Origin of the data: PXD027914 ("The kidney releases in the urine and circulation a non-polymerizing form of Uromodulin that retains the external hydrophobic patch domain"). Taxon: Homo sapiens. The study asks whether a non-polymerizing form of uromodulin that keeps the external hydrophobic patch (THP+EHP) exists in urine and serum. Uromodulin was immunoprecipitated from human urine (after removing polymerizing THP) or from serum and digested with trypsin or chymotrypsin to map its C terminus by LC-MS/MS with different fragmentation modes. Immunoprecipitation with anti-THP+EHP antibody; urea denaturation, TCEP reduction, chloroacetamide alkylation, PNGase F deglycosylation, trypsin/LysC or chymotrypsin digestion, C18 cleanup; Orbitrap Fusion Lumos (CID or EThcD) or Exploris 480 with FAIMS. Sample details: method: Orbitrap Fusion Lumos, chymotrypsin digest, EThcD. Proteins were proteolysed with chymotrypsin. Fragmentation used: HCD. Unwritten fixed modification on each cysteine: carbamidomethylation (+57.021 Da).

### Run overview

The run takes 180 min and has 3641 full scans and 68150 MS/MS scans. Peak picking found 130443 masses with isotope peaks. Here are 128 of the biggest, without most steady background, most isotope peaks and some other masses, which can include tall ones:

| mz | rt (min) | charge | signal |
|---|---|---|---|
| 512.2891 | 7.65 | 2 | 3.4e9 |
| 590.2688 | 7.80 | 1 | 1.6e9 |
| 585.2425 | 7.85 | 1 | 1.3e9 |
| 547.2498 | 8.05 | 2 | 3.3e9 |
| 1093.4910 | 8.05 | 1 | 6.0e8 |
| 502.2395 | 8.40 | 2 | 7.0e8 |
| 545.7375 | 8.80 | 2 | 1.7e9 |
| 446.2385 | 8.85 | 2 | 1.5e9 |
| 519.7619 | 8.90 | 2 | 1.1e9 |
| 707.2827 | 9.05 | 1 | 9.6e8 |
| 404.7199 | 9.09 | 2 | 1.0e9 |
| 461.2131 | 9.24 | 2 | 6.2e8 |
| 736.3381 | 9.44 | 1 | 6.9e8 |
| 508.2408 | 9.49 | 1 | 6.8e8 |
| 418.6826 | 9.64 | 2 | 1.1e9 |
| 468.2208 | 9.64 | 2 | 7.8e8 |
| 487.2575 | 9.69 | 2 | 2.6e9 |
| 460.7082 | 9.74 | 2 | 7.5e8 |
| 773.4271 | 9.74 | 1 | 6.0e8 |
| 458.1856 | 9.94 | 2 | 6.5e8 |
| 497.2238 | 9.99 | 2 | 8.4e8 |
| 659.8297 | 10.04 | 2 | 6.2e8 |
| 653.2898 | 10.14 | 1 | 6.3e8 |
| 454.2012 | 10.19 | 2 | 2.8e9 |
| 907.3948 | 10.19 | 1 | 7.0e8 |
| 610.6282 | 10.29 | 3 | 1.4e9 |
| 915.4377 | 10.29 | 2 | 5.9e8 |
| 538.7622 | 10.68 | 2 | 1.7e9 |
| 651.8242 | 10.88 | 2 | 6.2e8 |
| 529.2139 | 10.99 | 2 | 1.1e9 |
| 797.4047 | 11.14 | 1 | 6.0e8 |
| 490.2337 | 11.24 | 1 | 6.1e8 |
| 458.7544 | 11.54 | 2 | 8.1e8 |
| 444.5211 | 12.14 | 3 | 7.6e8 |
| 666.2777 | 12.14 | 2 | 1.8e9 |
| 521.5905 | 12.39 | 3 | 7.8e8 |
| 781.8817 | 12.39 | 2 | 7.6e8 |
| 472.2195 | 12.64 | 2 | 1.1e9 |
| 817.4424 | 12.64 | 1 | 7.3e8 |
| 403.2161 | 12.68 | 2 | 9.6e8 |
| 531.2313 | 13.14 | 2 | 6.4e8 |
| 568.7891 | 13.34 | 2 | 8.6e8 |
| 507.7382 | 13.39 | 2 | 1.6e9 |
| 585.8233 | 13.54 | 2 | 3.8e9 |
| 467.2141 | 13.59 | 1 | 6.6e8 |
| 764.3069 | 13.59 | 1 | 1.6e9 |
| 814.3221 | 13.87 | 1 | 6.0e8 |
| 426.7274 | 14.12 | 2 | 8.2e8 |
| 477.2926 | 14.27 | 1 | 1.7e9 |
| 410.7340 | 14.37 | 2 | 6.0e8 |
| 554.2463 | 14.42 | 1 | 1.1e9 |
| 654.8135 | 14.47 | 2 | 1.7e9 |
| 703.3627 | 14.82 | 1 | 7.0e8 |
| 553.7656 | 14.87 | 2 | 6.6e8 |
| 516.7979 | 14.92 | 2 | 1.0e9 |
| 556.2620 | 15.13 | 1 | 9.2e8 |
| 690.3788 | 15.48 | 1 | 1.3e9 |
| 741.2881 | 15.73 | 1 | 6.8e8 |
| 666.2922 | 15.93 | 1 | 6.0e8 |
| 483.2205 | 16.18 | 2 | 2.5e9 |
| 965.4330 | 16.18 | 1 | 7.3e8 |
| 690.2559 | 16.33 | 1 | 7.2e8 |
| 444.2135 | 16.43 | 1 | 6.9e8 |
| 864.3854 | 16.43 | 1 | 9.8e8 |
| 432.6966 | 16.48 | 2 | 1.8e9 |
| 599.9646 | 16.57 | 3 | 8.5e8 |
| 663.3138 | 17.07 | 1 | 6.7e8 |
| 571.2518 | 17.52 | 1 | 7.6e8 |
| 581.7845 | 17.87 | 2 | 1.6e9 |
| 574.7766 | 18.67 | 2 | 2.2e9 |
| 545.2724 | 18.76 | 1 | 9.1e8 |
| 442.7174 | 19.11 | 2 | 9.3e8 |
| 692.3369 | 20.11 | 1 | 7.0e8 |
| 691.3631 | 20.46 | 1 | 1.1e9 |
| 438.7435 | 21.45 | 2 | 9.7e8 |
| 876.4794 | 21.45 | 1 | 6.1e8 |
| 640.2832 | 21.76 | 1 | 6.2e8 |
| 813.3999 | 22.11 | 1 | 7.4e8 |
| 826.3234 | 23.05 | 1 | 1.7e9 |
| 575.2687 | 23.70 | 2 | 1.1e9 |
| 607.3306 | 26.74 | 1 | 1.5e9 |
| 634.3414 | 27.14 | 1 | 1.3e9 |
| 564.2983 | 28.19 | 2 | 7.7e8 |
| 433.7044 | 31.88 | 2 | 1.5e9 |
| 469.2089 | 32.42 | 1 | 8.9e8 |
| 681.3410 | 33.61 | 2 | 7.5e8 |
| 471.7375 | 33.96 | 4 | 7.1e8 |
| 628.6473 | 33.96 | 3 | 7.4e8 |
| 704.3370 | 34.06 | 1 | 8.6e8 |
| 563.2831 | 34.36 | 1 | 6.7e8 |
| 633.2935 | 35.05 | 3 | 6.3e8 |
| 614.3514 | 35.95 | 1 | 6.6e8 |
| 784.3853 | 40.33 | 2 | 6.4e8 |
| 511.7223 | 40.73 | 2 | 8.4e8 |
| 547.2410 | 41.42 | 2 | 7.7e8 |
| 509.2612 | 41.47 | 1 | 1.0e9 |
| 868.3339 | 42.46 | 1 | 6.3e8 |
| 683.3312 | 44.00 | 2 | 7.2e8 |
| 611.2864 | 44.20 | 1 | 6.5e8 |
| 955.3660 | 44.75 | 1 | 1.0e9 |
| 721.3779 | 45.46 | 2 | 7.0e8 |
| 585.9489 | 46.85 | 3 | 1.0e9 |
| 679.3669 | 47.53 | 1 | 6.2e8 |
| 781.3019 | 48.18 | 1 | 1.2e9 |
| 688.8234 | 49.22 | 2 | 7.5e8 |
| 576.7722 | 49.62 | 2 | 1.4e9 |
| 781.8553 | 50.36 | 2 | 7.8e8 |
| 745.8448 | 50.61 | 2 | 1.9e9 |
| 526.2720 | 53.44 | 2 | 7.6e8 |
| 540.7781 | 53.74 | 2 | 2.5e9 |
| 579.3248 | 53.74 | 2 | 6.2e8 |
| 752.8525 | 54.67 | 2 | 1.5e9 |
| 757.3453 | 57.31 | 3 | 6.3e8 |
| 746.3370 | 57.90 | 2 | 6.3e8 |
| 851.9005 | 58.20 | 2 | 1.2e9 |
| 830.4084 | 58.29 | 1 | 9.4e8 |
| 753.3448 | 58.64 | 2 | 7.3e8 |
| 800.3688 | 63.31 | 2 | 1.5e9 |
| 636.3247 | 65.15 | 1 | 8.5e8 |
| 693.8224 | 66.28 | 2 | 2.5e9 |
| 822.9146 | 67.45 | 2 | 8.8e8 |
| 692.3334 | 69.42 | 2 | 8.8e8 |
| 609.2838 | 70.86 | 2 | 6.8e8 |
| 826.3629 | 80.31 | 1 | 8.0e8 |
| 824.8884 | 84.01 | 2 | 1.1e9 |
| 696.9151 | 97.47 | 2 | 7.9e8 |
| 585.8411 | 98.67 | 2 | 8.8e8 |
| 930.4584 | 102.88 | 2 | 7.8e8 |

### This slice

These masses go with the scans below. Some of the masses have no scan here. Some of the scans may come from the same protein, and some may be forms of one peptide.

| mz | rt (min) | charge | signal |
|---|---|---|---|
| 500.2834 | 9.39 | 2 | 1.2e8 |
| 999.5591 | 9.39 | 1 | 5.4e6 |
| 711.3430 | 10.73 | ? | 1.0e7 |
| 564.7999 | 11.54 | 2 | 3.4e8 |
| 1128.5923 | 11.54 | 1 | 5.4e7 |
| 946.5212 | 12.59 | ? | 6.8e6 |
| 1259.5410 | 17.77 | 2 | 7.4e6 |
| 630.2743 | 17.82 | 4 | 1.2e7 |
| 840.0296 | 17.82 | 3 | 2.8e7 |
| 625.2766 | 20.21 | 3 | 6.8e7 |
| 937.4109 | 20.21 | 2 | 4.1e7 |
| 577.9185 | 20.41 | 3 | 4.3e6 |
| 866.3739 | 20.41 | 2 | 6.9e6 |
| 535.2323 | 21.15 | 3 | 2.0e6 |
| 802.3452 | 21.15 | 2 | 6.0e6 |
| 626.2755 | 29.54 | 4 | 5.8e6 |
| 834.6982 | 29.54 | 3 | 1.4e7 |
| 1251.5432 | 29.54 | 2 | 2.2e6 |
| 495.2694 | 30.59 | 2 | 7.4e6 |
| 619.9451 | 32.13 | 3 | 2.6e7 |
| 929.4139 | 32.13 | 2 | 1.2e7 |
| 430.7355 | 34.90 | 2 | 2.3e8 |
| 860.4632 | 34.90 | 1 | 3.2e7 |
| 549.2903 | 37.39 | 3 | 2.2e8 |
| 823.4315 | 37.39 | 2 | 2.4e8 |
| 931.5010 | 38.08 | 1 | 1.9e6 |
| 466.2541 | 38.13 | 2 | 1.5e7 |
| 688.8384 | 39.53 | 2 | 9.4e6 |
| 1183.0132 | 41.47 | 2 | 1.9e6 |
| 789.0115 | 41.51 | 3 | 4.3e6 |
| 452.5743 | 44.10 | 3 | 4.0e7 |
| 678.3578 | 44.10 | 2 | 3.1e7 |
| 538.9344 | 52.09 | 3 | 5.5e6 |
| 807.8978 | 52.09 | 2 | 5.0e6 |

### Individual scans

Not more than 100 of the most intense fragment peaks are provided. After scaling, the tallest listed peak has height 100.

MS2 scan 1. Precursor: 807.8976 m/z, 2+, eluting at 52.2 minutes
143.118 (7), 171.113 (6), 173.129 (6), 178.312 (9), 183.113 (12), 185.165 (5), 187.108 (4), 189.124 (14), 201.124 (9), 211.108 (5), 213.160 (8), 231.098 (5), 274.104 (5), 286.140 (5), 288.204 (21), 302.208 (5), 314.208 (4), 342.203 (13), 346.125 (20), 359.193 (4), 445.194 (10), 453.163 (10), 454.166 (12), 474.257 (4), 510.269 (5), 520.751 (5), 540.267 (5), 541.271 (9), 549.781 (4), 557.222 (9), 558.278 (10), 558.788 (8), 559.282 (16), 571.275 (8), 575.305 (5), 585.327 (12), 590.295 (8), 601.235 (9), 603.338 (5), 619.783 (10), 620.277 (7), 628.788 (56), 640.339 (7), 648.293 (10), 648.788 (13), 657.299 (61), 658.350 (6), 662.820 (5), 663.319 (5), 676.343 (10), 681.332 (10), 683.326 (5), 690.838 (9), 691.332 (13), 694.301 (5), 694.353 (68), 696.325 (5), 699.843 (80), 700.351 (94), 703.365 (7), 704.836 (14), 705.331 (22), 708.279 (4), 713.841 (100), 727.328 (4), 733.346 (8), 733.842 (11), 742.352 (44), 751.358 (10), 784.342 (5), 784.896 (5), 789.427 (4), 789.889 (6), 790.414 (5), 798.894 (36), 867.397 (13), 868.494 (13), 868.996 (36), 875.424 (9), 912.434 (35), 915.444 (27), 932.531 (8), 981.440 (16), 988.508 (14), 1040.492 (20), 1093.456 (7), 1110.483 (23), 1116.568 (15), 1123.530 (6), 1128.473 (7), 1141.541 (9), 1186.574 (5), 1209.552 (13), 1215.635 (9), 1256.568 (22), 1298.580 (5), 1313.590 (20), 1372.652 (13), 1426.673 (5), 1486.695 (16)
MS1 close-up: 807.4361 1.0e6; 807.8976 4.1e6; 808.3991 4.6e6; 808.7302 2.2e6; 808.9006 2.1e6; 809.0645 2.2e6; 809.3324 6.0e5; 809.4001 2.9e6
Matches:
1) KNWRDPDQTDGLGL	almost certain
Fragment ions:
mz,ion
189.12,y2
302.21,y3
474.26,y5
575.31,y6
703.37,y7
915.44,y9
1186.57,y11
1372.65,y12
1486.70,y13
585.33,b4
700.35,b5
912.43,b7
1040.49,b8
520.75,b8 2+
1141.54,b9
571.28,b9 2+
1256.57,b10
628.79,b10 2+
1313.59,b11
657.30,b11 2+
1426.67,b12
713.84,b12 2+
742.35,b13 2+
171.11,y2-H2O
683.33,b5-NH3
1123.53,b9-H2O
619.78,b10-H2O 2+
620.28,b10-NH3 2+
648.29,b11-H2O 2+
648.79,b11-NH3 2+
704.84,b12-H2O 2+
705.33,b12-NH3 2+
733.35,b13-H2O 2+
733.84,b13-NH3 2+
798.89,p-H2O 2+
274.10,TDG internal
286.14,DGL internal
557.22,PDQTD internal

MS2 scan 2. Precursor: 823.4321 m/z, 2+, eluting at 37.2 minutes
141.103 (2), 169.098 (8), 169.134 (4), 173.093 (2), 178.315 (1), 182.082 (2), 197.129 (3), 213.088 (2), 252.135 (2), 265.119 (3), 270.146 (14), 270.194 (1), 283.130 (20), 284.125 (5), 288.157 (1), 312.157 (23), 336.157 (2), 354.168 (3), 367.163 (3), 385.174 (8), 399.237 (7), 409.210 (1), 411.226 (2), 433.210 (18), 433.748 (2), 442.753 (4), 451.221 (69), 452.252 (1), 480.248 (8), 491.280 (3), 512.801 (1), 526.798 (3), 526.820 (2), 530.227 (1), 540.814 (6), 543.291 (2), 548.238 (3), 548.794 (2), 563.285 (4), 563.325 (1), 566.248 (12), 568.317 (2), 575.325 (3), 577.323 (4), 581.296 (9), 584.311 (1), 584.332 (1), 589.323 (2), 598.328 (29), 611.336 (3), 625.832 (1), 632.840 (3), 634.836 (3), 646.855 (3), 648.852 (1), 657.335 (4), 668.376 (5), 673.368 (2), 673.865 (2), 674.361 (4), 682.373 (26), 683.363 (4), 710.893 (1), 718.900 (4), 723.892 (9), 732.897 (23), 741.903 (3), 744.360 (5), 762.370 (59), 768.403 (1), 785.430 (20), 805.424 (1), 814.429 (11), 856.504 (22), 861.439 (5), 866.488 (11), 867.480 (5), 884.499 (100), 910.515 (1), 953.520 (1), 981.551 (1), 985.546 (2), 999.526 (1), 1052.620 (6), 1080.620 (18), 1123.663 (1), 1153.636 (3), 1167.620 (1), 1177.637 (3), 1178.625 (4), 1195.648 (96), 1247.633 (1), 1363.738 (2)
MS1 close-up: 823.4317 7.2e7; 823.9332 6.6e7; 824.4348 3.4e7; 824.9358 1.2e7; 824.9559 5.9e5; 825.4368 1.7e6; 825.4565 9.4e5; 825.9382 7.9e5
Matches:
1) RIEGSNKVPVDPATY	almost certain
Fragment ions:
mz,ion
182.08,y1
283.13,y2
354.17,y3
451.22,y4
566.25,y5
762.37,y7
861.44,y8
1247.63,y12
270.19,b2
399.24,b3
543.29,b5
657.34,b6
785.43,b7
884.50,b8
442.75,b8 2+
981.55,b9
491.28,b9 2+
1080.62,b10
540.81,b10 2+
1195.65,b11
598.33,b11 2+
646.86,b12 2+
1363.74,b13
682.37,b13 2+
732.90,b14 2+
265.12,y2-H2O
336.16,y3-H2O
433.21,y4-H2O
548.24,y5-H2O
744.36,y7-H2O
768.40,b7-NH3
866.49,b8-H2O
867.48,b8-NH3
433.75,b8-H2O 2+
1177.64,b11-H2O
1178.63,b11-NH3
589.32,b11-H2O 2+
673.37,b13-H2O 2+
673.87,b13-NH3 2+
723.89,b14-H2O 2+
856.50,a8
1052.62,a10
814.43,p-H2O 2+
141.10,PA-CO internal
169.10,PA internal
169.13,VP-CO internal
173.09,AT internal
197.13,VP internal
213.09,DP internal
252.14,PAT-H2O internal
270.15,PAT internal
284.13,DPA internal
312.16,PVD internal
385.17,DPAT internal
409.21,PVDP internal
411.23,VPVD internal
480.25,PVDPA internal
581.30,PVDPAT internal

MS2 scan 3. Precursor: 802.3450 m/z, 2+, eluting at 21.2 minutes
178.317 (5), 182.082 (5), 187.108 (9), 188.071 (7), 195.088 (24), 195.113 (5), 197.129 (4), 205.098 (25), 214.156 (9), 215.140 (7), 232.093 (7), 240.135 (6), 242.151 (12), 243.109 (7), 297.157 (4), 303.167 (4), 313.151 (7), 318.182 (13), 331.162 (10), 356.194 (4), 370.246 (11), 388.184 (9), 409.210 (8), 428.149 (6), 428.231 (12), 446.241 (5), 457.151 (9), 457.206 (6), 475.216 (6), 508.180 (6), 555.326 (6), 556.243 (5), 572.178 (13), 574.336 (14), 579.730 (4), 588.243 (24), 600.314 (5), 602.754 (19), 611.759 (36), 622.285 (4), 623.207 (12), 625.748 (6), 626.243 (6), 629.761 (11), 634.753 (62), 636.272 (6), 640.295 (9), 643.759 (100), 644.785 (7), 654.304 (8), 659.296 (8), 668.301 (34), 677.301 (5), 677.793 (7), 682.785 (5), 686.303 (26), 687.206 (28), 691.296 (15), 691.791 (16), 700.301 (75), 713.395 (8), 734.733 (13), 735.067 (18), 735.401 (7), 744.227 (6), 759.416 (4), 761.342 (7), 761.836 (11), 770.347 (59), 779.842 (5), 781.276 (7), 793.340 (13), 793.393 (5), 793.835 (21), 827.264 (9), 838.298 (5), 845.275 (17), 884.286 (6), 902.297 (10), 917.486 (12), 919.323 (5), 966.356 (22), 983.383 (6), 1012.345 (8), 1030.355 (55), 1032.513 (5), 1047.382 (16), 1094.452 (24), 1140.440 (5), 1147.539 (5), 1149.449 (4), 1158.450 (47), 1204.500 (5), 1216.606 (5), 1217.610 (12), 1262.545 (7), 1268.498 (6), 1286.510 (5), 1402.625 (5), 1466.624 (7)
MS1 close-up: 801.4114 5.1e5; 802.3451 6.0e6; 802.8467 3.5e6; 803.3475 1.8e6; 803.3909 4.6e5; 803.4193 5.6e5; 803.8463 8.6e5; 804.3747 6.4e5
Matches:
1) HGM[Oxidation]DDDGTGQKQIW	almost certain
Fragment ions:
mz,ion
205.10,y1
318.18,y2
446.24,y3
574.34,y4
759.42,y6
917.49,y8
1032.51,y9
1147.54,y10
1466.62,y13
195.09,b2
457.15,b4
572.18,b5
687.21,b6
744.23,b7
845.28,b8
902.30,b9
1030.36,b10
1158.45,b11
579.73,b11 2+
1286.51,b12
643.76,b12 2+
700.30,b13 2+
428.23,y3-H2O
1402.63,y13-CH4SO
508.18,b5-CH4SO
623.21,b6-CH4SO
781.28,b8-CH4SO
827.26,b8-H2O
838.30,b9-CH4SO
884.29,b9-H2O
966.36,b10-CH4SO
1012.35,b10-H2O
1094.45,b11-CH4SO
1140.44,b11-H2O
1268.50,b12-H2O
634.75,b12-H2O 2+
691.30,b13-H2O 2+
691.79,b13-NH3 2+
770.35,p-CH4SO 2+
793.34,p-H2O 2+
793.84,p-NH3 2+
214.16,QI-CO internal
242.15,QI internal
370.25,KQI internal

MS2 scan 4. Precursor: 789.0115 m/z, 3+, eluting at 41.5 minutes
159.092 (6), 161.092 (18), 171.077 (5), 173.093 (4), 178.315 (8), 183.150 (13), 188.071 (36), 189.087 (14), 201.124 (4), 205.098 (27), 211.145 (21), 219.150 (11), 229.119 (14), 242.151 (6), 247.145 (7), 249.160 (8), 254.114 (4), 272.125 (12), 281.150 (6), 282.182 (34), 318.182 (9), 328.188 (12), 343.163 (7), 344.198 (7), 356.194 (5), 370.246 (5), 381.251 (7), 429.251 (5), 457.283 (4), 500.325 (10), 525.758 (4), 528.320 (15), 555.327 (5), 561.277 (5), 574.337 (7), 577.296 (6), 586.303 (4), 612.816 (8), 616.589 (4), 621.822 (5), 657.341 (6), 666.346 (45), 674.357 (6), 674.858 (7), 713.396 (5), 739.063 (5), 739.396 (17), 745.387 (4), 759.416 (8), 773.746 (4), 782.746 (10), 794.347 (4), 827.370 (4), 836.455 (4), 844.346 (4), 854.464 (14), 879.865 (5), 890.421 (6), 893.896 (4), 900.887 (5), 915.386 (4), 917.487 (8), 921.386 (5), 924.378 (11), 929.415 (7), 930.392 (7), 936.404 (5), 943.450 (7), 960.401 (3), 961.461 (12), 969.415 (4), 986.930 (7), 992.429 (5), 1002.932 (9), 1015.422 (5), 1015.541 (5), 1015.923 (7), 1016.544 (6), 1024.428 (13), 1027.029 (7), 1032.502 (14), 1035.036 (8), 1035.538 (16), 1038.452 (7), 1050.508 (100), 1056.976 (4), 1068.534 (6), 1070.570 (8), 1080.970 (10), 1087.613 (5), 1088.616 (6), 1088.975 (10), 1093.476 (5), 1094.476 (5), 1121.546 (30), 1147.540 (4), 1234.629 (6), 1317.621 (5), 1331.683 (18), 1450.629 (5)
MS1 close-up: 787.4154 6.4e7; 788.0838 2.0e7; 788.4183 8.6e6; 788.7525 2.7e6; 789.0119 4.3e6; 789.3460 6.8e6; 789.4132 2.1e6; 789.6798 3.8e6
Compared with scan 3, the neutral mass is about 761.34 Da heavier. The peaks in common include that scan's y1, y2, y4, y6, y8 and y10. Shifted by that mass, divided by the ion's charge: that scan's b11 2+ to 960.40 (b19 2+ here), b12 2+ to 1024.43 (b20 2+ here), b13 2+ to 1080.97 (b21 2+ here).
Matches:
1) TSTAM[Oxidation]AAQHGMDDDGTGQKQIW	almost certain
Fragment ions:
mz,ion
205.10,y1
318.18,y2
574.34,y4
759.42,y6
917.49,y8
1147.54,y10
1450.63,y13
794.35,y14 2+
893.90,y16 2+
929.42,y17 2+
1002.93,y18 2+
1038.45,y19 2+
1088.98,y20 2+
189.09,b2
960.40,b19 2+
1024.43,b20 2+
1080.97,b21 2+
1056.98,y20-CH4SO 2+
171.08,b2-H2O
272.13,b3-H2O
343.16,b4-H2O
1015.42,b20-H2O 2+
1015.92,b20-NH3 2+
161.09,a2
370.25,KQI internal
159.09,Imm-W

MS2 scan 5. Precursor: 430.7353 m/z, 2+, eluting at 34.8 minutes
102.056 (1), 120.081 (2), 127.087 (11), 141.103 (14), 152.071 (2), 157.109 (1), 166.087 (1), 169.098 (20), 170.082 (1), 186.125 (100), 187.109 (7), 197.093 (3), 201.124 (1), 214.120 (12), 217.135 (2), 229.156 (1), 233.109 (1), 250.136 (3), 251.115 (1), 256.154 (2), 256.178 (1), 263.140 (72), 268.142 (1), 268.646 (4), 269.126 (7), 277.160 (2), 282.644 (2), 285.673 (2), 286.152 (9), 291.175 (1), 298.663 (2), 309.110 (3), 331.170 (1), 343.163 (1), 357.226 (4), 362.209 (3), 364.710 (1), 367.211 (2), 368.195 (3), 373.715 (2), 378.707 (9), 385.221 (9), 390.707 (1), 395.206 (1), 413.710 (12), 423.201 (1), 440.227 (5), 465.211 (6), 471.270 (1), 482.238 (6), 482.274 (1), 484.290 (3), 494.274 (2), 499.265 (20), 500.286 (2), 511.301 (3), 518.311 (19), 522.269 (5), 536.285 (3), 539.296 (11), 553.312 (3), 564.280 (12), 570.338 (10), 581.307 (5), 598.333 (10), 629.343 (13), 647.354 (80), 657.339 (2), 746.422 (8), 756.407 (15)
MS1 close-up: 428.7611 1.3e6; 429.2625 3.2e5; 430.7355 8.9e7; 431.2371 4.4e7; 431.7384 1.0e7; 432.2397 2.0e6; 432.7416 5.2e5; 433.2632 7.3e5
Matches:
1) NVERVPF	almost certain
Fragment ions:
mz,ion
166.09,y1
263.14,y2
362.21,y3
518.31,y4
647.35,y5
746.42,y6
373.72,y6 2+
214.12,b2
343.16,b3
499.27,b4
250.14,b4 2+
598.33,b5
629.34,y5-H2O
364.71,y6-H2O 2+
197.09,b2-NH3
482.24,b4-NH3
581.31,b5-NH3
186.13,a2
471.27,a4
570.34,a5
256.18,RV internal
268.14,ER-H2O internal
286.15,ER internal
367.21,VER-H2O internal
385.22,VER internal
482.27,ERVP internal
484.29,VERV internal
102.06,Imm-E
120.08,Imm-F

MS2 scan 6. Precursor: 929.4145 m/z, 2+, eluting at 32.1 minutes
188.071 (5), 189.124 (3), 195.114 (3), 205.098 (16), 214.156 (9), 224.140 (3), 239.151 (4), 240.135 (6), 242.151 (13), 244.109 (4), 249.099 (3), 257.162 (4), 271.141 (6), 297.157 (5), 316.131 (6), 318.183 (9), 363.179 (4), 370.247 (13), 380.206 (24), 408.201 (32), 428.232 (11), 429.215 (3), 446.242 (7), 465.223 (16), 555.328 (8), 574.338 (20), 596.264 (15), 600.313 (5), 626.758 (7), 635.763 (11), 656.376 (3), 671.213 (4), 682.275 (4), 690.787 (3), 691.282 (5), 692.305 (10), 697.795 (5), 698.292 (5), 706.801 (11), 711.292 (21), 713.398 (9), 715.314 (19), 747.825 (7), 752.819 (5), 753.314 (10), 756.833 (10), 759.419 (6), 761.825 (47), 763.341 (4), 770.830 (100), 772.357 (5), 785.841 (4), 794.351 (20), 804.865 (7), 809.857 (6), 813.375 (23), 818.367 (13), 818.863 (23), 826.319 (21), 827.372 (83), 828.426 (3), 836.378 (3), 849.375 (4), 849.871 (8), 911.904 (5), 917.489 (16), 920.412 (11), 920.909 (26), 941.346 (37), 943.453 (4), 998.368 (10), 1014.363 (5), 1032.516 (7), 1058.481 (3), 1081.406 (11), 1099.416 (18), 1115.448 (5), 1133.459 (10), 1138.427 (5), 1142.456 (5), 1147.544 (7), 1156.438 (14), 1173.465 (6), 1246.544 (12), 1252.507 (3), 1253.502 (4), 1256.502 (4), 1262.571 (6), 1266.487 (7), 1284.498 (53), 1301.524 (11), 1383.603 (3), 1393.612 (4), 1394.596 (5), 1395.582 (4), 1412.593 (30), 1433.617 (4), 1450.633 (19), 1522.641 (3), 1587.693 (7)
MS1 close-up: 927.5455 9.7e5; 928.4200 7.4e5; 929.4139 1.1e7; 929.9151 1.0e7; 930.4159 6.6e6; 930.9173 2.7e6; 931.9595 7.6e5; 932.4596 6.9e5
Relative to scan 3, this peptide measures about 254.14 Da heavier. Shared peaks include scan 3's y1, y2, y3, y4, y6, y8, y9 and y10. Moved by the same mass: that scan's b4 to 711.29 (b7 here), b5 to 826.32 (b8 here), b6 to 941.35 (b9 here), b7 to 998.37 (b10 here), b8 to 1099.42 (b11 here).
Matches:
1) AAQHGMDDDGTGQKQIW	almost certain
Fragment ions:
mz,ion
205.10,y1
318.18,y2
446.24,y3
574.34,y4
759.42,y6
917.49,y8
1032.52,y9
1147.54,y10
1262.57,y11
1393.61,y12
1450.63,y13
1587.69,y14
794.35,y14 2+
271.14,b3
408.20,b4
465.22,b5
596.26,b6
711.29,b7
826.32,b8
941.35,b9
998.37,b10
1099.42,b11
1156.44,b12
1284.50,b13
1412.59,b14
706.80,b14 2+
770.83,b15 2+
827.37,b16 2+
428.23,y3-H2O
429.22,y3-NH3
1433.62,y13-NH3
785.84,y14-NH3 2+
849.38,y15-H2O 2+
849.87,y15-NH3 2+
1081.41,b11-H2O
1138.43,b12-H2O
1266.49,b13-H2O
697.80,b14-H2O 2+
698.29,b14-NH3 2+
1522.64,b15-H2O
761.83,b15-H2O 2+
818.37,b16-H2O 2+
818.86,b16-NH3 2+
380.21,a4
1256.50,a13
920.41,p-H2O 2+
920.91,p-NH3 2+
214.16,QI-CO internal
242.15,QI internal
257.16,QK internal
370.25,KQI internal

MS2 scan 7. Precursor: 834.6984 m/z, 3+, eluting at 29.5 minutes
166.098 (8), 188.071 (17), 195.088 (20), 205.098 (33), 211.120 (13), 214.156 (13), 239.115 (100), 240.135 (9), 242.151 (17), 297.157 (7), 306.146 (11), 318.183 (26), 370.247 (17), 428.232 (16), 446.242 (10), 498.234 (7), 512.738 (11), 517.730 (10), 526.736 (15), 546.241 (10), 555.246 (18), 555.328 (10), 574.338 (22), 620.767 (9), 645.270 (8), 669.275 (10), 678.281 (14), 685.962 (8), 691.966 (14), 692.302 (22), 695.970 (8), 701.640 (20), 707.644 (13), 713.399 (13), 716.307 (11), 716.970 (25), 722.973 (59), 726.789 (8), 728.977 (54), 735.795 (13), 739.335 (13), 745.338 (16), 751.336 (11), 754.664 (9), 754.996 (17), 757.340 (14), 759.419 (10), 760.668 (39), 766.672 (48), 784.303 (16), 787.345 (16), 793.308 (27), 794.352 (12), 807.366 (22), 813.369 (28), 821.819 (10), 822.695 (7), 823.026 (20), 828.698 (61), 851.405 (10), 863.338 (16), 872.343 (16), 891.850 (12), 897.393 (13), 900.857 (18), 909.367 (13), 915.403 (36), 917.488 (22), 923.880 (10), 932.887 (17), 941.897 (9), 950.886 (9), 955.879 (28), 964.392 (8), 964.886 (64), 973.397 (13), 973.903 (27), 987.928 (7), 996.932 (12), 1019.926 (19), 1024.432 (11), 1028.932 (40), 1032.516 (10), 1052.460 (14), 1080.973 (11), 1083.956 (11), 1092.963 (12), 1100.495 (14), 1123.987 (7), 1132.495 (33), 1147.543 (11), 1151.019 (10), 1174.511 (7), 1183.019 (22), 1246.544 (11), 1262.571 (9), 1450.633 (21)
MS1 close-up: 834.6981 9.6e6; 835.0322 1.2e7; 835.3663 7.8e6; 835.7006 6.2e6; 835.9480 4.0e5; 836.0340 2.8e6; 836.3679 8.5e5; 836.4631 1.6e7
Against scan 4, this peptide measures about 137.06 Da heavier. The peaks in common include scan 4's y1, y2, y4, y6, y8, y10, y13 and y14 2+. Moved by the same mass, divided by the ion's charge: that scan's b19 2+ to 1028.93 (b20 2+ here), b20 2+ to 1092.96 (b21 2+ here).
Matches:
1) HTSTAM[Oxidation]AAQHGMDDDGTGQKQIW	almost certain
Fragment ions:
mz,ion
205.10,y1
318.18,y2
446.24,y3
574.34,y4
759.42,y6
917.49,y8
1032.52,y9
1147.54,y10
1262.57,y11
1450.63,y13
794.35,y14 2+
1132.50,y21 2+
1183.02,y22 2+
239.12,b2
498.23,b5
645.27,b6
716.31,b7
787.35,b8
915.40,b9
1052.46,b10
526.74,b10 2+
555.25,b11 2+
620.77,b12 2+
678.28,b13 2+
735.80,b14 2+
793.31,b15 2+
821.82,b16 2+
872.34,b17 2+
900.86,b18 2+
964.89,b19 2+
1028.93,b20 2+
1092.96,b21 2+
428.23,y3-H2O
1100.50,y21-CH4SO 2+
1123.99,y21-NH3 2+
1151.02,y22-CH4SO 2+
1174.51,y22-NH3 2+
851.41,b9-CH4SO
897.39,b9-H2O
517.73,b10-H2O 2+
546.24,b11-H2O 2+
669.28,b13-H2O 2+
726.79,b14-H2O 2+
784.30,b15-H2O 2+
863.34,b17-H2O 2+
891.85,b18-H2O 2+
955.88,b19-H2O 2+
1019.93,b20-H2O 2+
1083.96,b21-H2O 2+
211.12,a2
813.37,p-CH4SO 3+
828.70,p-H2O 3+
195.09,HG internal
214.16,QI-CO internal
242.15,QI internal
370.25,KQI internal

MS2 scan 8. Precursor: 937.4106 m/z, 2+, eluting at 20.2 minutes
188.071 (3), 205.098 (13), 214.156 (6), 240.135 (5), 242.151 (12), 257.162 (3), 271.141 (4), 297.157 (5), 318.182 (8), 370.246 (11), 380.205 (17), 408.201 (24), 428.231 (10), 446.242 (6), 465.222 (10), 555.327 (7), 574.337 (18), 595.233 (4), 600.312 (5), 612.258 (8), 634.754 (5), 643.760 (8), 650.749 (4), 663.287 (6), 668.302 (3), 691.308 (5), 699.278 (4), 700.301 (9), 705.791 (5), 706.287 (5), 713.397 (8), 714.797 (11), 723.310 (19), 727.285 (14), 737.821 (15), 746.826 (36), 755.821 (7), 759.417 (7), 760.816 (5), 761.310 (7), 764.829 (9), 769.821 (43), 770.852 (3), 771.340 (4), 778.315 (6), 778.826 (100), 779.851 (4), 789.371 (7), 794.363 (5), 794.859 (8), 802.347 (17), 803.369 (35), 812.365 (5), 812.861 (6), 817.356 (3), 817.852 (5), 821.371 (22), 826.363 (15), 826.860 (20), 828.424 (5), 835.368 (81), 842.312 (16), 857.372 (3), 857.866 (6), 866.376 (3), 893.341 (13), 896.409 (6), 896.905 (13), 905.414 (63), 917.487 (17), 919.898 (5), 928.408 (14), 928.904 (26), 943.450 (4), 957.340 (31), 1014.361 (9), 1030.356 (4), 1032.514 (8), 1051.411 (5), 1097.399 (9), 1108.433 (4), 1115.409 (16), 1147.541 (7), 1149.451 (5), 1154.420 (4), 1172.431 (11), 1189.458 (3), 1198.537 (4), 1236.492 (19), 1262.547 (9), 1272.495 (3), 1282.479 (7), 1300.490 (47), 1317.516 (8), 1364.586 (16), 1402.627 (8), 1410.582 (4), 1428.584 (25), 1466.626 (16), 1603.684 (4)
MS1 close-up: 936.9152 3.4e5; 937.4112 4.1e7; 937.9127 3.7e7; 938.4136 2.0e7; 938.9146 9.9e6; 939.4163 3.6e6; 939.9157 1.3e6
Compared with scan 6, this peptide measures about 15.99 Da heavier. The peaks in common include that scan's y1, y2, y3, y4, y6, y8, y9 and y10. Shifted by that mass: scan 6's b6 to 612.26, b7 to 727.29, b8 to 842.31, b9 to 957.34, b10 to 1014.36.
Matches:
1) AAQHGM[Oxidation]DDDGTGQKQIW	almost certain
Fragment ions:
mz,ion
205.10,y1
318.18,y2
446.24,y3
574.34,y4
759.42,y6
917.49,y8
1032.51,y9
1147.54,y10
1466.63,y13
1603.68,y14
802.35,y14 2+
866.38,y15 2+
271.14,b3
408.20,b4
465.22,b5
612.26,b6
727.29,b7
842.31,b8
957.34,b9
1014.36,b10
1115.41,b11
1172.43,b12
1300.49,b13
650.75,b13 2+
1428.58,b14
714.80,b14 2+
778.83,b15 2+
835.37,b16 2+
428.23,y3-H2O
1402.63,y13-CH4SO
857.37,y15-H2O 2+
857.87,y15-NH3 2+
595.23,b6-NH3
663.29,b7-CH4SO
778.32,b8-CH4SO
893.34,b9-CH4SO
1051.41,b11-CH4SO
1097.40,b11-H2O
1108.43,b12-CH4SO
1154.42,b12-H2O
1236.49,b13-CH4SO
1282.48,b13-H2O
1364.59,b14-CH4SO
1410.58,b14-H2O
705.79,b14-H2O 2+
706.29,b14-NH3 2+
769.82,b15-H2O 2+
826.36,b16-H2O 2+
826.86,b16-NH3 2+
380.21,a4
1272.50,a13
905.41,p-CH4SO 2+
928.41,p-H2O 2+
928.90,p-NH3 2+
214.16,QI-CO internal
242.15,QI internal
257.16,QK internal
370.25,KQI internal

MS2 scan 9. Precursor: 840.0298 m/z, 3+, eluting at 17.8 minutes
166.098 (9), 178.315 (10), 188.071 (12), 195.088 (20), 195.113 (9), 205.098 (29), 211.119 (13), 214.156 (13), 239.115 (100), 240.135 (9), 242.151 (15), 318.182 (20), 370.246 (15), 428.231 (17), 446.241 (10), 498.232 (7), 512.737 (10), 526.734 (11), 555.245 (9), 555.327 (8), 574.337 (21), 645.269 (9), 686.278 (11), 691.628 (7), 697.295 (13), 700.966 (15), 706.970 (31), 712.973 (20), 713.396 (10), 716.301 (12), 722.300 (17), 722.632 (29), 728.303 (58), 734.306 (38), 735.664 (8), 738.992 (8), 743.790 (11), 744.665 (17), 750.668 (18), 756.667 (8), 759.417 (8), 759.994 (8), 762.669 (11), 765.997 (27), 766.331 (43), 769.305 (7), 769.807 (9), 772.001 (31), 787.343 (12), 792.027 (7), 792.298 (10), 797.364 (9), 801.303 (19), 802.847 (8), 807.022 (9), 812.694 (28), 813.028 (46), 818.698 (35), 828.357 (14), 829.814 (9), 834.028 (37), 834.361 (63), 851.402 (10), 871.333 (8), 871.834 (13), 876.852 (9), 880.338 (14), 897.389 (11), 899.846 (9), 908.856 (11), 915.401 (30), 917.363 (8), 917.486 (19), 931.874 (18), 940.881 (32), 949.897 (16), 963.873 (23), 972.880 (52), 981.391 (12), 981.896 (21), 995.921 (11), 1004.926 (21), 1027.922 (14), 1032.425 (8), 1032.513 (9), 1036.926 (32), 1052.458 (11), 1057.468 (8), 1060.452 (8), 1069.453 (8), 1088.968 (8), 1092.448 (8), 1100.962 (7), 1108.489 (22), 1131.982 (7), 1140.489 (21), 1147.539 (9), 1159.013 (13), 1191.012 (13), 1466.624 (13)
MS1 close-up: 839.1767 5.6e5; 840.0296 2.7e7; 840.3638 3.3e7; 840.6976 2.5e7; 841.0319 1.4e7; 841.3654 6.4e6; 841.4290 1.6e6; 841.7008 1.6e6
Relative to scan 7, this peptide measures about 15.99 Da heavier. Recurring here: scan 7's y1, y2, y3, y4, y6, y8, y9 and y10. Shifted by that mass, divided by the ion's charge: scan 7's b13 2+ to 686.28, b14 2+ to 743.79, b15 2+ to 801.30, b16 2+ to 829.81, b17 2+ to 880.34.
Matches:
1) HTSTAM[Oxidation]AAQHGM[Oxidation]DDDGTGQKQIW	almost certain
Fragment ions:
mz,ion
205.10,y1
318.18,y2
446.24,y3
574.34,y4
759.42,y6
917.49,y8
1032.51,y9
1147.54,y10
1466.62,y13
1140.49,y21 2+
1191.01,y22 2+
239.12,b2
498.23,b5
645.27,b6
716.30,b7
787.34,b8
915.40,b9
1052.46,b10
526.73,b10 2+
555.25,b11 2+
686.28,b13 2+
743.79,b14 2+
801.30,b15 2+
829.81,b16 2+
880.34,b17 2+
908.86,b18 2+
972.88,b19 2+
1036.93,b20 2+
1100.96,b21 2+
428.23,y3-H2O
1108.49,y21-CH4SO 2+
1131.98,y21-NH3 2+
1159.01,y22-CH4SO 2+
851.40,b9-CH4SO
897.39,b9-H2O
1092.45,b11-NH3
792.30,b15-H2O 2+
871.33,b17-H2O 2+
899.85,b18-H2O 2+
963.87,b19-H2O 2+
1027.92,b20-H2O 2+
211.12,a2
818.70,p-CH4SO 3+
834.03,p-H2O 3+
834.36,p-NH3 3+
195.09,HG internal
214.16,QI-CO internal
242.15,QI internal
370.25,KQI internal
871.83,b17-H2O 2+ isotope

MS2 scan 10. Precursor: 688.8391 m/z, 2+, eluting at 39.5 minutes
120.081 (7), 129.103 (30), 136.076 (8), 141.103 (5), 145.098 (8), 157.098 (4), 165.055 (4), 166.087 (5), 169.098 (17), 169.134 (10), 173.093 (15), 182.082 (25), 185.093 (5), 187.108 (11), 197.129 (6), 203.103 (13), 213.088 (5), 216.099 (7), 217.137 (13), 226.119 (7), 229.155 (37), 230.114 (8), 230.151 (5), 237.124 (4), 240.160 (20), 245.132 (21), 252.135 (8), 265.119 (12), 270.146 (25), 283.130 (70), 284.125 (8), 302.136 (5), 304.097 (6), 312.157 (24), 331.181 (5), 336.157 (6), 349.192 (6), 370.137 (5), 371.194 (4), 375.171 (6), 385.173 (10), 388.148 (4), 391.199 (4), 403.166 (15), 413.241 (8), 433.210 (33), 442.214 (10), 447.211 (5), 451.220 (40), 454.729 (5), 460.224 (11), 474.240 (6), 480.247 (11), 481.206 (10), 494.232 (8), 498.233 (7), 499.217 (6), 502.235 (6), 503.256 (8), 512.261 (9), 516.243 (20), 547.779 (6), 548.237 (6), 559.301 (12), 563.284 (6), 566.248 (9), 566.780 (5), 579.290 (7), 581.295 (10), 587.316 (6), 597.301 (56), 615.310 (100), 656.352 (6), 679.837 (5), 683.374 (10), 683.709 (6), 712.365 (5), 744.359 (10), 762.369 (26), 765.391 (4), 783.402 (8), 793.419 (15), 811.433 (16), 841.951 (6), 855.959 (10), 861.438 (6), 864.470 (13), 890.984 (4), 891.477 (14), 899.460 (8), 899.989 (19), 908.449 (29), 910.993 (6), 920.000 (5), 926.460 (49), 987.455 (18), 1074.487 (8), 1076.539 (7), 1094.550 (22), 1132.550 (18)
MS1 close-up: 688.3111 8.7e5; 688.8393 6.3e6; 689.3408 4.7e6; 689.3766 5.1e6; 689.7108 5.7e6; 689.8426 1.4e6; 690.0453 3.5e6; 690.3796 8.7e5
Against scan 2, the neutral mass is about 269.19 Da lighter. Recurring here: scan 2's y1, y2, y4, y5, y7 and y8. Moved by the same mass: that scan's b6 to 388.15 (b4 here), b7 to 516.24 (b5 here), b8 to 615.31 (b6 here), b9 to 712.37 (b7 here), b10 to 811.43 (b8 here).
Matches:
1) EGSNKVPVDPATY	almost certain
Fragment ions:
mz,ion
182.08,y1
283.13,y2
451.22,y4
566.25,y5
762.37,y7
861.44,y8
388.15,b4
516.24,b5
615.31,b6
712.37,b7
811.43,b8
926.46,b9
512.26,b10 2+
1094.55,b11
547.78,b11 2+
265.12,y2-H2O
336.16,y3-H2O
433.21,y4-H2O
548.24,y5-H2O
744.36,y7-H2O
370.14,b4-H2O
498.23,b5-H2O
499.22,b5-NH3
597.30,b6-H2O
793.42,b8-H2O
908.45,b9-H2O
454.73,b9-H2O 2+
503.26,b10-H2O 2+
1076.54,b11-H2O
587.32,a6
679.84,p-H2O 2+
141.10,PA-CO internal
145.10,AT-CO internal
169.10,PA internal
169.13,VP-CO internal
173.09,AT internal
185.09,DP-CO internal
197.13,VP internal
213.09,DP internal
252.14,PAT-H2O internal
270.15,PAT internal
284.13,DPA internal
312.16,PVD internal
385.17,DPAT internal
480.25,PVDPA internal
581.30,PVDPAT internal
136.08,Imm-Y

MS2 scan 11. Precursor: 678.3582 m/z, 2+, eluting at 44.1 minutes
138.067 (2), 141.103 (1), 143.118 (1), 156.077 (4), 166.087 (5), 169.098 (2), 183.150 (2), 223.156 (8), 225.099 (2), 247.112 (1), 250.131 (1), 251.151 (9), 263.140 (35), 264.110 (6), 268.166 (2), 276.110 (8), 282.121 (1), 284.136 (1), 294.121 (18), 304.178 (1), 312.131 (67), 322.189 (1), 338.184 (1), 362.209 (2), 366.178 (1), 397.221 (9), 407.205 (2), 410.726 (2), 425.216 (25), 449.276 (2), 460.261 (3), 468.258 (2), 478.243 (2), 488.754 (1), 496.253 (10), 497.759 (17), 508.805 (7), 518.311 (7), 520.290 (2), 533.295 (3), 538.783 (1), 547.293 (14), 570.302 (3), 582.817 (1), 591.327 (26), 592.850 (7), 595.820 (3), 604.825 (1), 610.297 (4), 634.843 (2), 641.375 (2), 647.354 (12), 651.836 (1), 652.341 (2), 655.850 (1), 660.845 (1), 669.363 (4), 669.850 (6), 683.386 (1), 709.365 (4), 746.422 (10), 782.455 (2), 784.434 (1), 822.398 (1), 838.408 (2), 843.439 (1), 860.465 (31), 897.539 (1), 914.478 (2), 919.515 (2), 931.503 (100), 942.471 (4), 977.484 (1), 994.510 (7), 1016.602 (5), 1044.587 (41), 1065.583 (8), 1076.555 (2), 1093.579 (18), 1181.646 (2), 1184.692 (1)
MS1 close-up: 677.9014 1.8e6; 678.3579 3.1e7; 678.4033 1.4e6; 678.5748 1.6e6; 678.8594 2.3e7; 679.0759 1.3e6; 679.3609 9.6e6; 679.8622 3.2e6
Compared with scan 5, this peptide measures about 495.25 Da heavier. Recurring here: scan 5's y1, y2, y3, y4, y5 and y6. Shifted by that mass, divided by the ion's charge: scan 5's b2 to 709.37 (b7 here), b3 to 838.41 (b8 here), b4 to 994.51 (b9 here), b4 2+ to 497.76 (b9 2+ here), b5 to 1093.58 (b10 here).
Matches:
1) SSHIANVERVPF	almost certain
Fragment ions:
mz,ion
166.09,y1
263.14,y2
362.21,y3
518.31,y4
647.35,y5
746.42,y6
860.47,y7
931.50,y8
1044.59,y9
1181.65,y10
591.33,y10 2+
634.84,y11 2+
312.13,b3
425.22,b4
496.25,b5
610.30,b6
709.37,b7
838.41,b8
994.51,b9
497.76,b9 2+
1093.58,b10
547.29,b10 2+
595.82,b11 2+
843.44,y7-NH3
914.48,y8-NH3
582.82,y10-NH3 2+
294.12,b3-H2O
407.21,b4-H2O
478.24,b5-H2O
977.48,b9-NH3
488.75,b9-H2O 2+
1076.56,b10-NH3
538.78,b10-NH3 2+
284.14,a3
397.22,a4
468.26,a5
1065.58,a10
669.85,p-NH3 2+
223.16,HI-CO internal
225.10,SH internal
251.15,HI internal
322.19,HIA internal
338.18,SHI internal

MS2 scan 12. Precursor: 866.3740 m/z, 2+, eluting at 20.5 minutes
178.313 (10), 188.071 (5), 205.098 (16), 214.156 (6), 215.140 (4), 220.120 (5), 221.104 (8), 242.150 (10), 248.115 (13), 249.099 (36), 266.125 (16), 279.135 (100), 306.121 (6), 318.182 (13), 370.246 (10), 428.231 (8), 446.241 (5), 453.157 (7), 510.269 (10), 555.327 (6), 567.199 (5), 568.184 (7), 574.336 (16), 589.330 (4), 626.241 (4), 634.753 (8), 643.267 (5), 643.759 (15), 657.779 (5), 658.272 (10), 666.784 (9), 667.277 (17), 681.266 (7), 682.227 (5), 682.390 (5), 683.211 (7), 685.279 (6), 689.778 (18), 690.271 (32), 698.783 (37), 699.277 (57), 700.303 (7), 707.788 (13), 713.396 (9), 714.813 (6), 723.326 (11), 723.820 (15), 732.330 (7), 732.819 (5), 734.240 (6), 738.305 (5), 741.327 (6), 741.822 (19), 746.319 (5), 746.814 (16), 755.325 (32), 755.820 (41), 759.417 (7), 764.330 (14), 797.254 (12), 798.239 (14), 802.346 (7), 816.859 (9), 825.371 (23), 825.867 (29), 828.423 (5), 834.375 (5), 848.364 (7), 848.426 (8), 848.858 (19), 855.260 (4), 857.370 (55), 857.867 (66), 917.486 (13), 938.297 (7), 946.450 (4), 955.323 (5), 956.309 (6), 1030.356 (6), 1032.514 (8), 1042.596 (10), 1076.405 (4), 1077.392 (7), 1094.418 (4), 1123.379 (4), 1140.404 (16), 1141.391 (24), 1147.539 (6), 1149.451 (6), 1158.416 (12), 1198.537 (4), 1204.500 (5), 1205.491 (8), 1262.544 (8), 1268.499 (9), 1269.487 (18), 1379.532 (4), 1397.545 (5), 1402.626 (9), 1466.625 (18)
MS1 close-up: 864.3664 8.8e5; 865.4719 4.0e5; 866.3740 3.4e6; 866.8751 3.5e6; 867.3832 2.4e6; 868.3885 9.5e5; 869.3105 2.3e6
Relative to scan 3, the neutral mass is about 128.06 Da heavier. Recurring here: scan 3's y2, y3, y4, y6, y8, y9, y10 and y13. Shifted by that mass, divided by the ion's charge: that scan's b9 to 1030.36 (b10 here), b10 to 1158.42 (b11 here), b11 2+ to 643.76 (b12 2+ here), b12 2+ to 707.79 (b13 2+ here), b13 2+ to 764.33 (b14 2+ here).
Matches:
1) QHGM[Oxidation]DDDGTGQKQIW	almost certain
Fragment ions:
mz,ion
205.10,y1
318.18,y2
446.24,y3
574.34,y4
759.42,y6
917.49,y8
1032.51,y9
1147.54,y10
1466.63,y13
802.35,y14 2+
266.13,b2
1030.36,b10
1158.42,b11
643.76,b12 2+
707.79,b13 2+
764.33,b14 2+
428.23,y3-H2O
1402.63,y13-CH4SO
248.12,b2-H2O
249.10,b2-NH3
306.12,b3-NH3
453.16,b4-NH3
567.20,b5-H2O
568.18,b5-NH3
682.23,b6-H2O
683.21,b6-NH3
797.25,b7-H2O
798.24,b7-NH3
855.26,b8-NH3
955.32,b9-H2O
956.31,b9-NH3
1094.42,b11-CH4SO
1140.40,b11-H2O
1141.39,b11-NH3
1268.50,b12-H2O
1269.49,b12-NH3
634.75,b12-H2O 2+
1397.55,b13-NH3
698.78,b13-H2O 2+
699.28,b13-NH3 2+
755.33,b14-H2O 2+
755.82,b14-NH3 2+
834.38,p-CH4SO 2+
857.37,p-H2O 2+
857.87,p-NH3 2+
214.16,QI-CO internal
242.15,QI internal
370.25,KQI internal

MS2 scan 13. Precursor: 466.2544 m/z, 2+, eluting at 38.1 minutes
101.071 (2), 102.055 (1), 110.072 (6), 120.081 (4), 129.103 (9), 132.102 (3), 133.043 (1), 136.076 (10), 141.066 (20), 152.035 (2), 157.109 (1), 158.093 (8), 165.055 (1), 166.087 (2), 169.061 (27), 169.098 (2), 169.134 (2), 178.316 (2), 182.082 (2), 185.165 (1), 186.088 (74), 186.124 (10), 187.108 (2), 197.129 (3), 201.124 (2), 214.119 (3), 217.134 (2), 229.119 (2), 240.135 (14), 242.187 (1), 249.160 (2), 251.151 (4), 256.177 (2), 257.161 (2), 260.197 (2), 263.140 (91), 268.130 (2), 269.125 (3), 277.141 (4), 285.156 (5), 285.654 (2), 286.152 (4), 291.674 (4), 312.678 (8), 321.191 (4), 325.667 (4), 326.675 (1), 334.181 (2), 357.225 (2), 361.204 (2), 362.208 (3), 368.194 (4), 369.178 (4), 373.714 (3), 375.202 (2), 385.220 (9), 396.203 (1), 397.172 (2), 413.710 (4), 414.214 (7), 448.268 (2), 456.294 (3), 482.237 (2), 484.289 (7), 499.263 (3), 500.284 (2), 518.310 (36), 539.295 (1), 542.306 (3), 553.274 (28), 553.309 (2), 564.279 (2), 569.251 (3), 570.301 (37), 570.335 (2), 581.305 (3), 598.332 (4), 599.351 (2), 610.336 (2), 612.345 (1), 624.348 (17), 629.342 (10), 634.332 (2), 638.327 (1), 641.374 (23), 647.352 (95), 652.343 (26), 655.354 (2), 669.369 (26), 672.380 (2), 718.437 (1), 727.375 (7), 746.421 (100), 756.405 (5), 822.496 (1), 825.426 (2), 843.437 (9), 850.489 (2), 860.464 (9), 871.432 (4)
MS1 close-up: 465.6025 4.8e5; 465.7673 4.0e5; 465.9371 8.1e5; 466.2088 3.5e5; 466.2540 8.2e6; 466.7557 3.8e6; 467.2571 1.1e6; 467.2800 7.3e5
Compared with scan 5, the neutral mass is about 71.04 Da heavier. Recurring here: scan 5's y1, y2, y3, y4, y5, y6 and y6 2+. Shifted by that mass, divided by the ion's charge: scan 5's b2 to 285.16 (b3 here), b4 to 570.30 (b5 here), b4 2+ to 285.65 (b5 2+ here), b5 to 669.37 (b6 here).
Matches:
1) ANVERVPF	almost certain
Fragment ions:
mz,ion
166.09,y1
263.14,y2
362.21,y3
518.31,y4
647.35,y5
746.42,y6
373.71,y6 2+
860.46,y7
186.09,b2
285.16,b3
570.30,b5
285.65,b5 2+
669.37,b6
629.34,y5-H2O
843.44,y7-NH3
169.06,b2-NH3
268.13,b3-NH3
397.17,b4-NH3
553.27,b5-NH3
277.14,b5-NH3 2+
652.34,b6-NH3
326.68,b6-NH3 2+
375.20,b7-NH3 2+
158.09,a2
257.16,a3
542.31,a5
641.37,a6
169.13,VP-CO internal
186.12,NV-CO internal
197.13,VP internal
201.12,VE-CO internal
214.12,NV internal
229.12,VE internal
256.18,RV internal
286.15,ER internal
385.22,VER internal
484.29,VERV internal
499.26,NVER internal
102.06,Imm-E
120.08,Imm-F

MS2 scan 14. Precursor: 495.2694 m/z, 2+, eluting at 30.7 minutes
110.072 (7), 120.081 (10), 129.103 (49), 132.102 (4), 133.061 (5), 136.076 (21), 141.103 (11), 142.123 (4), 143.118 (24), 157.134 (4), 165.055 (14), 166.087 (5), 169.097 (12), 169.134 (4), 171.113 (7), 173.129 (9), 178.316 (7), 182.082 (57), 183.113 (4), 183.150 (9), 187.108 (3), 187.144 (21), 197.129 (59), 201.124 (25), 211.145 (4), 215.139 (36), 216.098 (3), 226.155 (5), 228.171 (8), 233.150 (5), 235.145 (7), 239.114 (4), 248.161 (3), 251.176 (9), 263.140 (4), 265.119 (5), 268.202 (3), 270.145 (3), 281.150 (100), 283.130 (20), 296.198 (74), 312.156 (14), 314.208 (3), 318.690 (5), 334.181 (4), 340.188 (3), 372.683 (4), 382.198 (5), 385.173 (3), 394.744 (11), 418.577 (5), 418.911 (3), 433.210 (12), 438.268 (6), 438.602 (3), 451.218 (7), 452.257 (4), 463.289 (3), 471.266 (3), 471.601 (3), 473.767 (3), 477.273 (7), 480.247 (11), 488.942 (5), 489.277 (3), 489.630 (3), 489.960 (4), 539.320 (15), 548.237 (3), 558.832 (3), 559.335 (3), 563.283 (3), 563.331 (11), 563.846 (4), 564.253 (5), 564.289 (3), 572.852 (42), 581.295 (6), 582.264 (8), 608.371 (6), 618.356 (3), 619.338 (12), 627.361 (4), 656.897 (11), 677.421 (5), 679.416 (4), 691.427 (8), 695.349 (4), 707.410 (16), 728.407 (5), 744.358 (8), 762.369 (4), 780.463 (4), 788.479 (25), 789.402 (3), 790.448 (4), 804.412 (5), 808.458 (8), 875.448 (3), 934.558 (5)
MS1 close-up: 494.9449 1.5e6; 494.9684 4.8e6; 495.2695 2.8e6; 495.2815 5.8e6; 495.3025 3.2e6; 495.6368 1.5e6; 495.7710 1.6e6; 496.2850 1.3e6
Against scan 10, this peptide measures about 387.14 Da lighter. Shared peaks include scan 10's y1, y2, y4 and y7. Moved by the same mass, divided by the ion's charge: that scan's b6 to 228.17 (b2 here), b9 to 539.32 (b5 here), b10 2+ to 318.69 (b6 2+ here), b11 to 707.41 (b7 here).
Matches:
1) KVPVDPATY	almost certain
Fragment ions:
mz,ion
182.08,y1
283.13,y2
451.22,y4
762.37,y7
228.17,b2
539.32,b5
318.69,b6 2+
707.41,b7
808.46,b8
265.12,y2-H2O
433.21,y4-H2O
548.24,y5-H2O
744.36,y7-H2O
211.15,b2-NH3
790.45,b8-H2O
679.42,a7
780.46,a8
136.08,Imm-Y

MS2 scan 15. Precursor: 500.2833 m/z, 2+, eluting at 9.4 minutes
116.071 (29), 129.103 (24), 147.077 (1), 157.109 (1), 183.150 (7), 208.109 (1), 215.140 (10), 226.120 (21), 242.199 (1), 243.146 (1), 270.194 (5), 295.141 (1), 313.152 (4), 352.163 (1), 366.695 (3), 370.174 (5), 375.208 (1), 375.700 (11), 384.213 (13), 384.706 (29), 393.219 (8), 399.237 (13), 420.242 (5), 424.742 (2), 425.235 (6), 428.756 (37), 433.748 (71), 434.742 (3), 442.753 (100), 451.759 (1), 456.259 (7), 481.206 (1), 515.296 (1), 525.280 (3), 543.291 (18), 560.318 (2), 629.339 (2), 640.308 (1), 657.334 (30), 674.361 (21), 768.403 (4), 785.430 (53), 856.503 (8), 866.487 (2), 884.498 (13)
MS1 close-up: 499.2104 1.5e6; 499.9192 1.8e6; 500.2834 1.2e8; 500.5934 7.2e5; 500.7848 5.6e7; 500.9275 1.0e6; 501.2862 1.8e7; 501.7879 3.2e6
Compared with scan 2, the neutral mass is about 646.30 Da lighter. Recurring here: scan 2's b2, b3, b5, b6, b7, b8 and b8 2+. Moved by the same mass: scan 2's y7 to 116.07 (y1 here), y8 to 215.14 (y2 here).
Matches:
1) RIEGSNKVP	almost certain
Fragment ions:
mz,ion
116.07,y1
215.14,y2
270.19,b2
399.24,b3
456.26,b4
543.29,b5
657.33,b6
785.43,b7
393.22,b7 2+
884.50,b8
442.75,b8 2+
525.28,b5-H2O
640.31,b6-NH3
768.40,b7-NH3
384.21,b7-H2O 2+
384.71,b7-NH3 2+
866.49,b8-H2O
433.75,b8-H2O 2+
242.20,a2
515.30,a5
629.34,a6
856.50,a8
243.15,NK internal

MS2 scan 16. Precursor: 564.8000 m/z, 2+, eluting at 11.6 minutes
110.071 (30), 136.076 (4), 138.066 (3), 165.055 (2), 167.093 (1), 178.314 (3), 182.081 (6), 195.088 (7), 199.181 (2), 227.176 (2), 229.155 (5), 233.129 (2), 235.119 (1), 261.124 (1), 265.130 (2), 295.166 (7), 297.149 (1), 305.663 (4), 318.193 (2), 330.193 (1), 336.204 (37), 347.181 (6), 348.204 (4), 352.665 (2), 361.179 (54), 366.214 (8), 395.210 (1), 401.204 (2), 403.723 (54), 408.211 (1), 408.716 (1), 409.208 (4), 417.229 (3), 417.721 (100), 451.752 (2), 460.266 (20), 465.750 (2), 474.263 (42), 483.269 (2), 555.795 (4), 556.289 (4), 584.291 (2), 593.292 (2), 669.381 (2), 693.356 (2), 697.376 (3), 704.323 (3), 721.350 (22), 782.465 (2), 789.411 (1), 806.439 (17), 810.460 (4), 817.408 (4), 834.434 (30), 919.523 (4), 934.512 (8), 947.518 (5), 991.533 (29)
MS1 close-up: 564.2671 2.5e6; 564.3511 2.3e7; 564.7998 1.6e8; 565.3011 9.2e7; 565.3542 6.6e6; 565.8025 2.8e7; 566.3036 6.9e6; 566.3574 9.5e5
Matches:
1) HGGRQGQIIY	almost certain
Fragment ions:
mz,ion
182.08,y1
295.17,y2
934.51,y8
991.53,y9
195.09,b2
408.21,b4
593.29,b6
297.15,b6 2+
721.35,b7
361.18,b7 2+
834.43,b8
417.72,b8 2+
947.52,b9
474.26,b9 2+
704.32,b7-NH3
352.67,b7-NH3 2+
817.41,b8-NH3
408.72,b8-H2O 2+
409.21,b8-NH3 2+
465.75,b9-NH3 2+
167.09,a2
693.36,a7
806.44,a8
919.52,a9
555.80,p-H2O 2+
556.29,p-NH3 2+
199.18,II-CO internal
227.18,II internal
110.07,Imm-H
136.08,Imm-Y

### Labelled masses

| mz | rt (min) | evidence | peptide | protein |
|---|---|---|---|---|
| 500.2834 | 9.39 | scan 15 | RIEGSNKVP | GSN |
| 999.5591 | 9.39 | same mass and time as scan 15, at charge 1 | RIEGSNKVP | GSN |
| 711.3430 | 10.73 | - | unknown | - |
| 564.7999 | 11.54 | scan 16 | HGGRQGQIIY | GSN |
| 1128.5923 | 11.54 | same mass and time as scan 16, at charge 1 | HGGRQGQIIY | GSN |
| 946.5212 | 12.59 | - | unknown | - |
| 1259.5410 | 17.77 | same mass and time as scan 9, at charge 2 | HTSTAM[Oxidation]AAQHGM[Oxidation]DDDGTGQKQIW | GSN |
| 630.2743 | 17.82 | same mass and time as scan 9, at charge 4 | HTSTAM[Oxidation]AAQHGM[Oxidation]DDDGTGQKQIW | GSN |
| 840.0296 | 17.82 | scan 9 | HTSTAM[Oxidation]AAQHGM[Oxidation]DDDGTGQKQIW | GSN |
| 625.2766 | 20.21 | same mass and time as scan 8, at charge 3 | AAQHGM[Oxidation]DDDGTGQKQIW | GSN |
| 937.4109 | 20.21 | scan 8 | AAQHGM[Oxidation]DDDGTGQKQIW | GSN |
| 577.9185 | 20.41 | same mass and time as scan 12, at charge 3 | QHGM[Oxidation]DDDGTGQKQIW | GSN |
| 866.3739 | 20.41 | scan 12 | QHGM[Oxidation]DDDGTGQKQIW | GSN |
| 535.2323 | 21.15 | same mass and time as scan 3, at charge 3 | HGM[Oxidation]DDDGTGQKQIW | GSN |
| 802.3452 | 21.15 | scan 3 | HGM[Oxidation]DDDGTGQKQIW | GSN |
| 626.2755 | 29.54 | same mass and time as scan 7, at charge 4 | HTSTAM[Oxidation]AAQHGMDDDGTGQKQIW | GSN |
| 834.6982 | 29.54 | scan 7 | HTSTAM[Oxidation]AAQHGMDDDGTGQKQIW | GSN |
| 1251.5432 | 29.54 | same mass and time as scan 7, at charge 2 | HTSTAM[Oxidation]AAQHGMDDDGTGQKQIW | GSN |
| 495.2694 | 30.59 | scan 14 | KVPVDPATY | GSN |
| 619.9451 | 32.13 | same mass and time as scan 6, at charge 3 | AAQHGMDDDGTGQKQIW | GSN |
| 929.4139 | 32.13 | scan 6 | AAQHGMDDDGTGQKQIW | GSN |
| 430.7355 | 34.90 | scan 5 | NVERVPF | GSN |
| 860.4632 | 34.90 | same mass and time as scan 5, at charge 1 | NVERVPF | GSN |
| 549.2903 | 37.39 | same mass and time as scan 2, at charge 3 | RIEGSNKVPVDPATY | GSN |
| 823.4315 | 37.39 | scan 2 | RIEGSNKVPVDPATY | GSN |
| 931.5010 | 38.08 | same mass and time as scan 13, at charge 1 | ANVERVPF | GSN |
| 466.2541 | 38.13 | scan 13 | ANVERVPF | GSN |
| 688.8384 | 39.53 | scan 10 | EGSNKVPVDPATY | GSN |
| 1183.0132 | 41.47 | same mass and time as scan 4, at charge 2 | TSTAM[Oxidation]AAQHGMDDDGTGQKQIW | GSN |
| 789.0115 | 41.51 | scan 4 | TSTAM[Oxidation]AAQHGMDDDGTGQKQIW | GSN |
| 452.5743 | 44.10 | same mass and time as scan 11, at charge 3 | SSHIANVERVPF | GSN |
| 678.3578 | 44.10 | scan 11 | SSHIANVERVPF | GSN |
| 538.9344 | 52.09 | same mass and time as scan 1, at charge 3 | KNWRDPDQTDGLGL | GSN |
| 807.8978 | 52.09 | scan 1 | KNWRDPDQTDGLGL | GSN |

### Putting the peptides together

- Scans 1, 2, 3, 4, 5, 6, 7, 8, 9, 10, 11, 12, 13, 14, 15 and 16: 14 peptides of Gelsolin (GSN, P06396). These scans cover residues 394-407, 411-422, 428-465 and 482-491 of its 782 residues.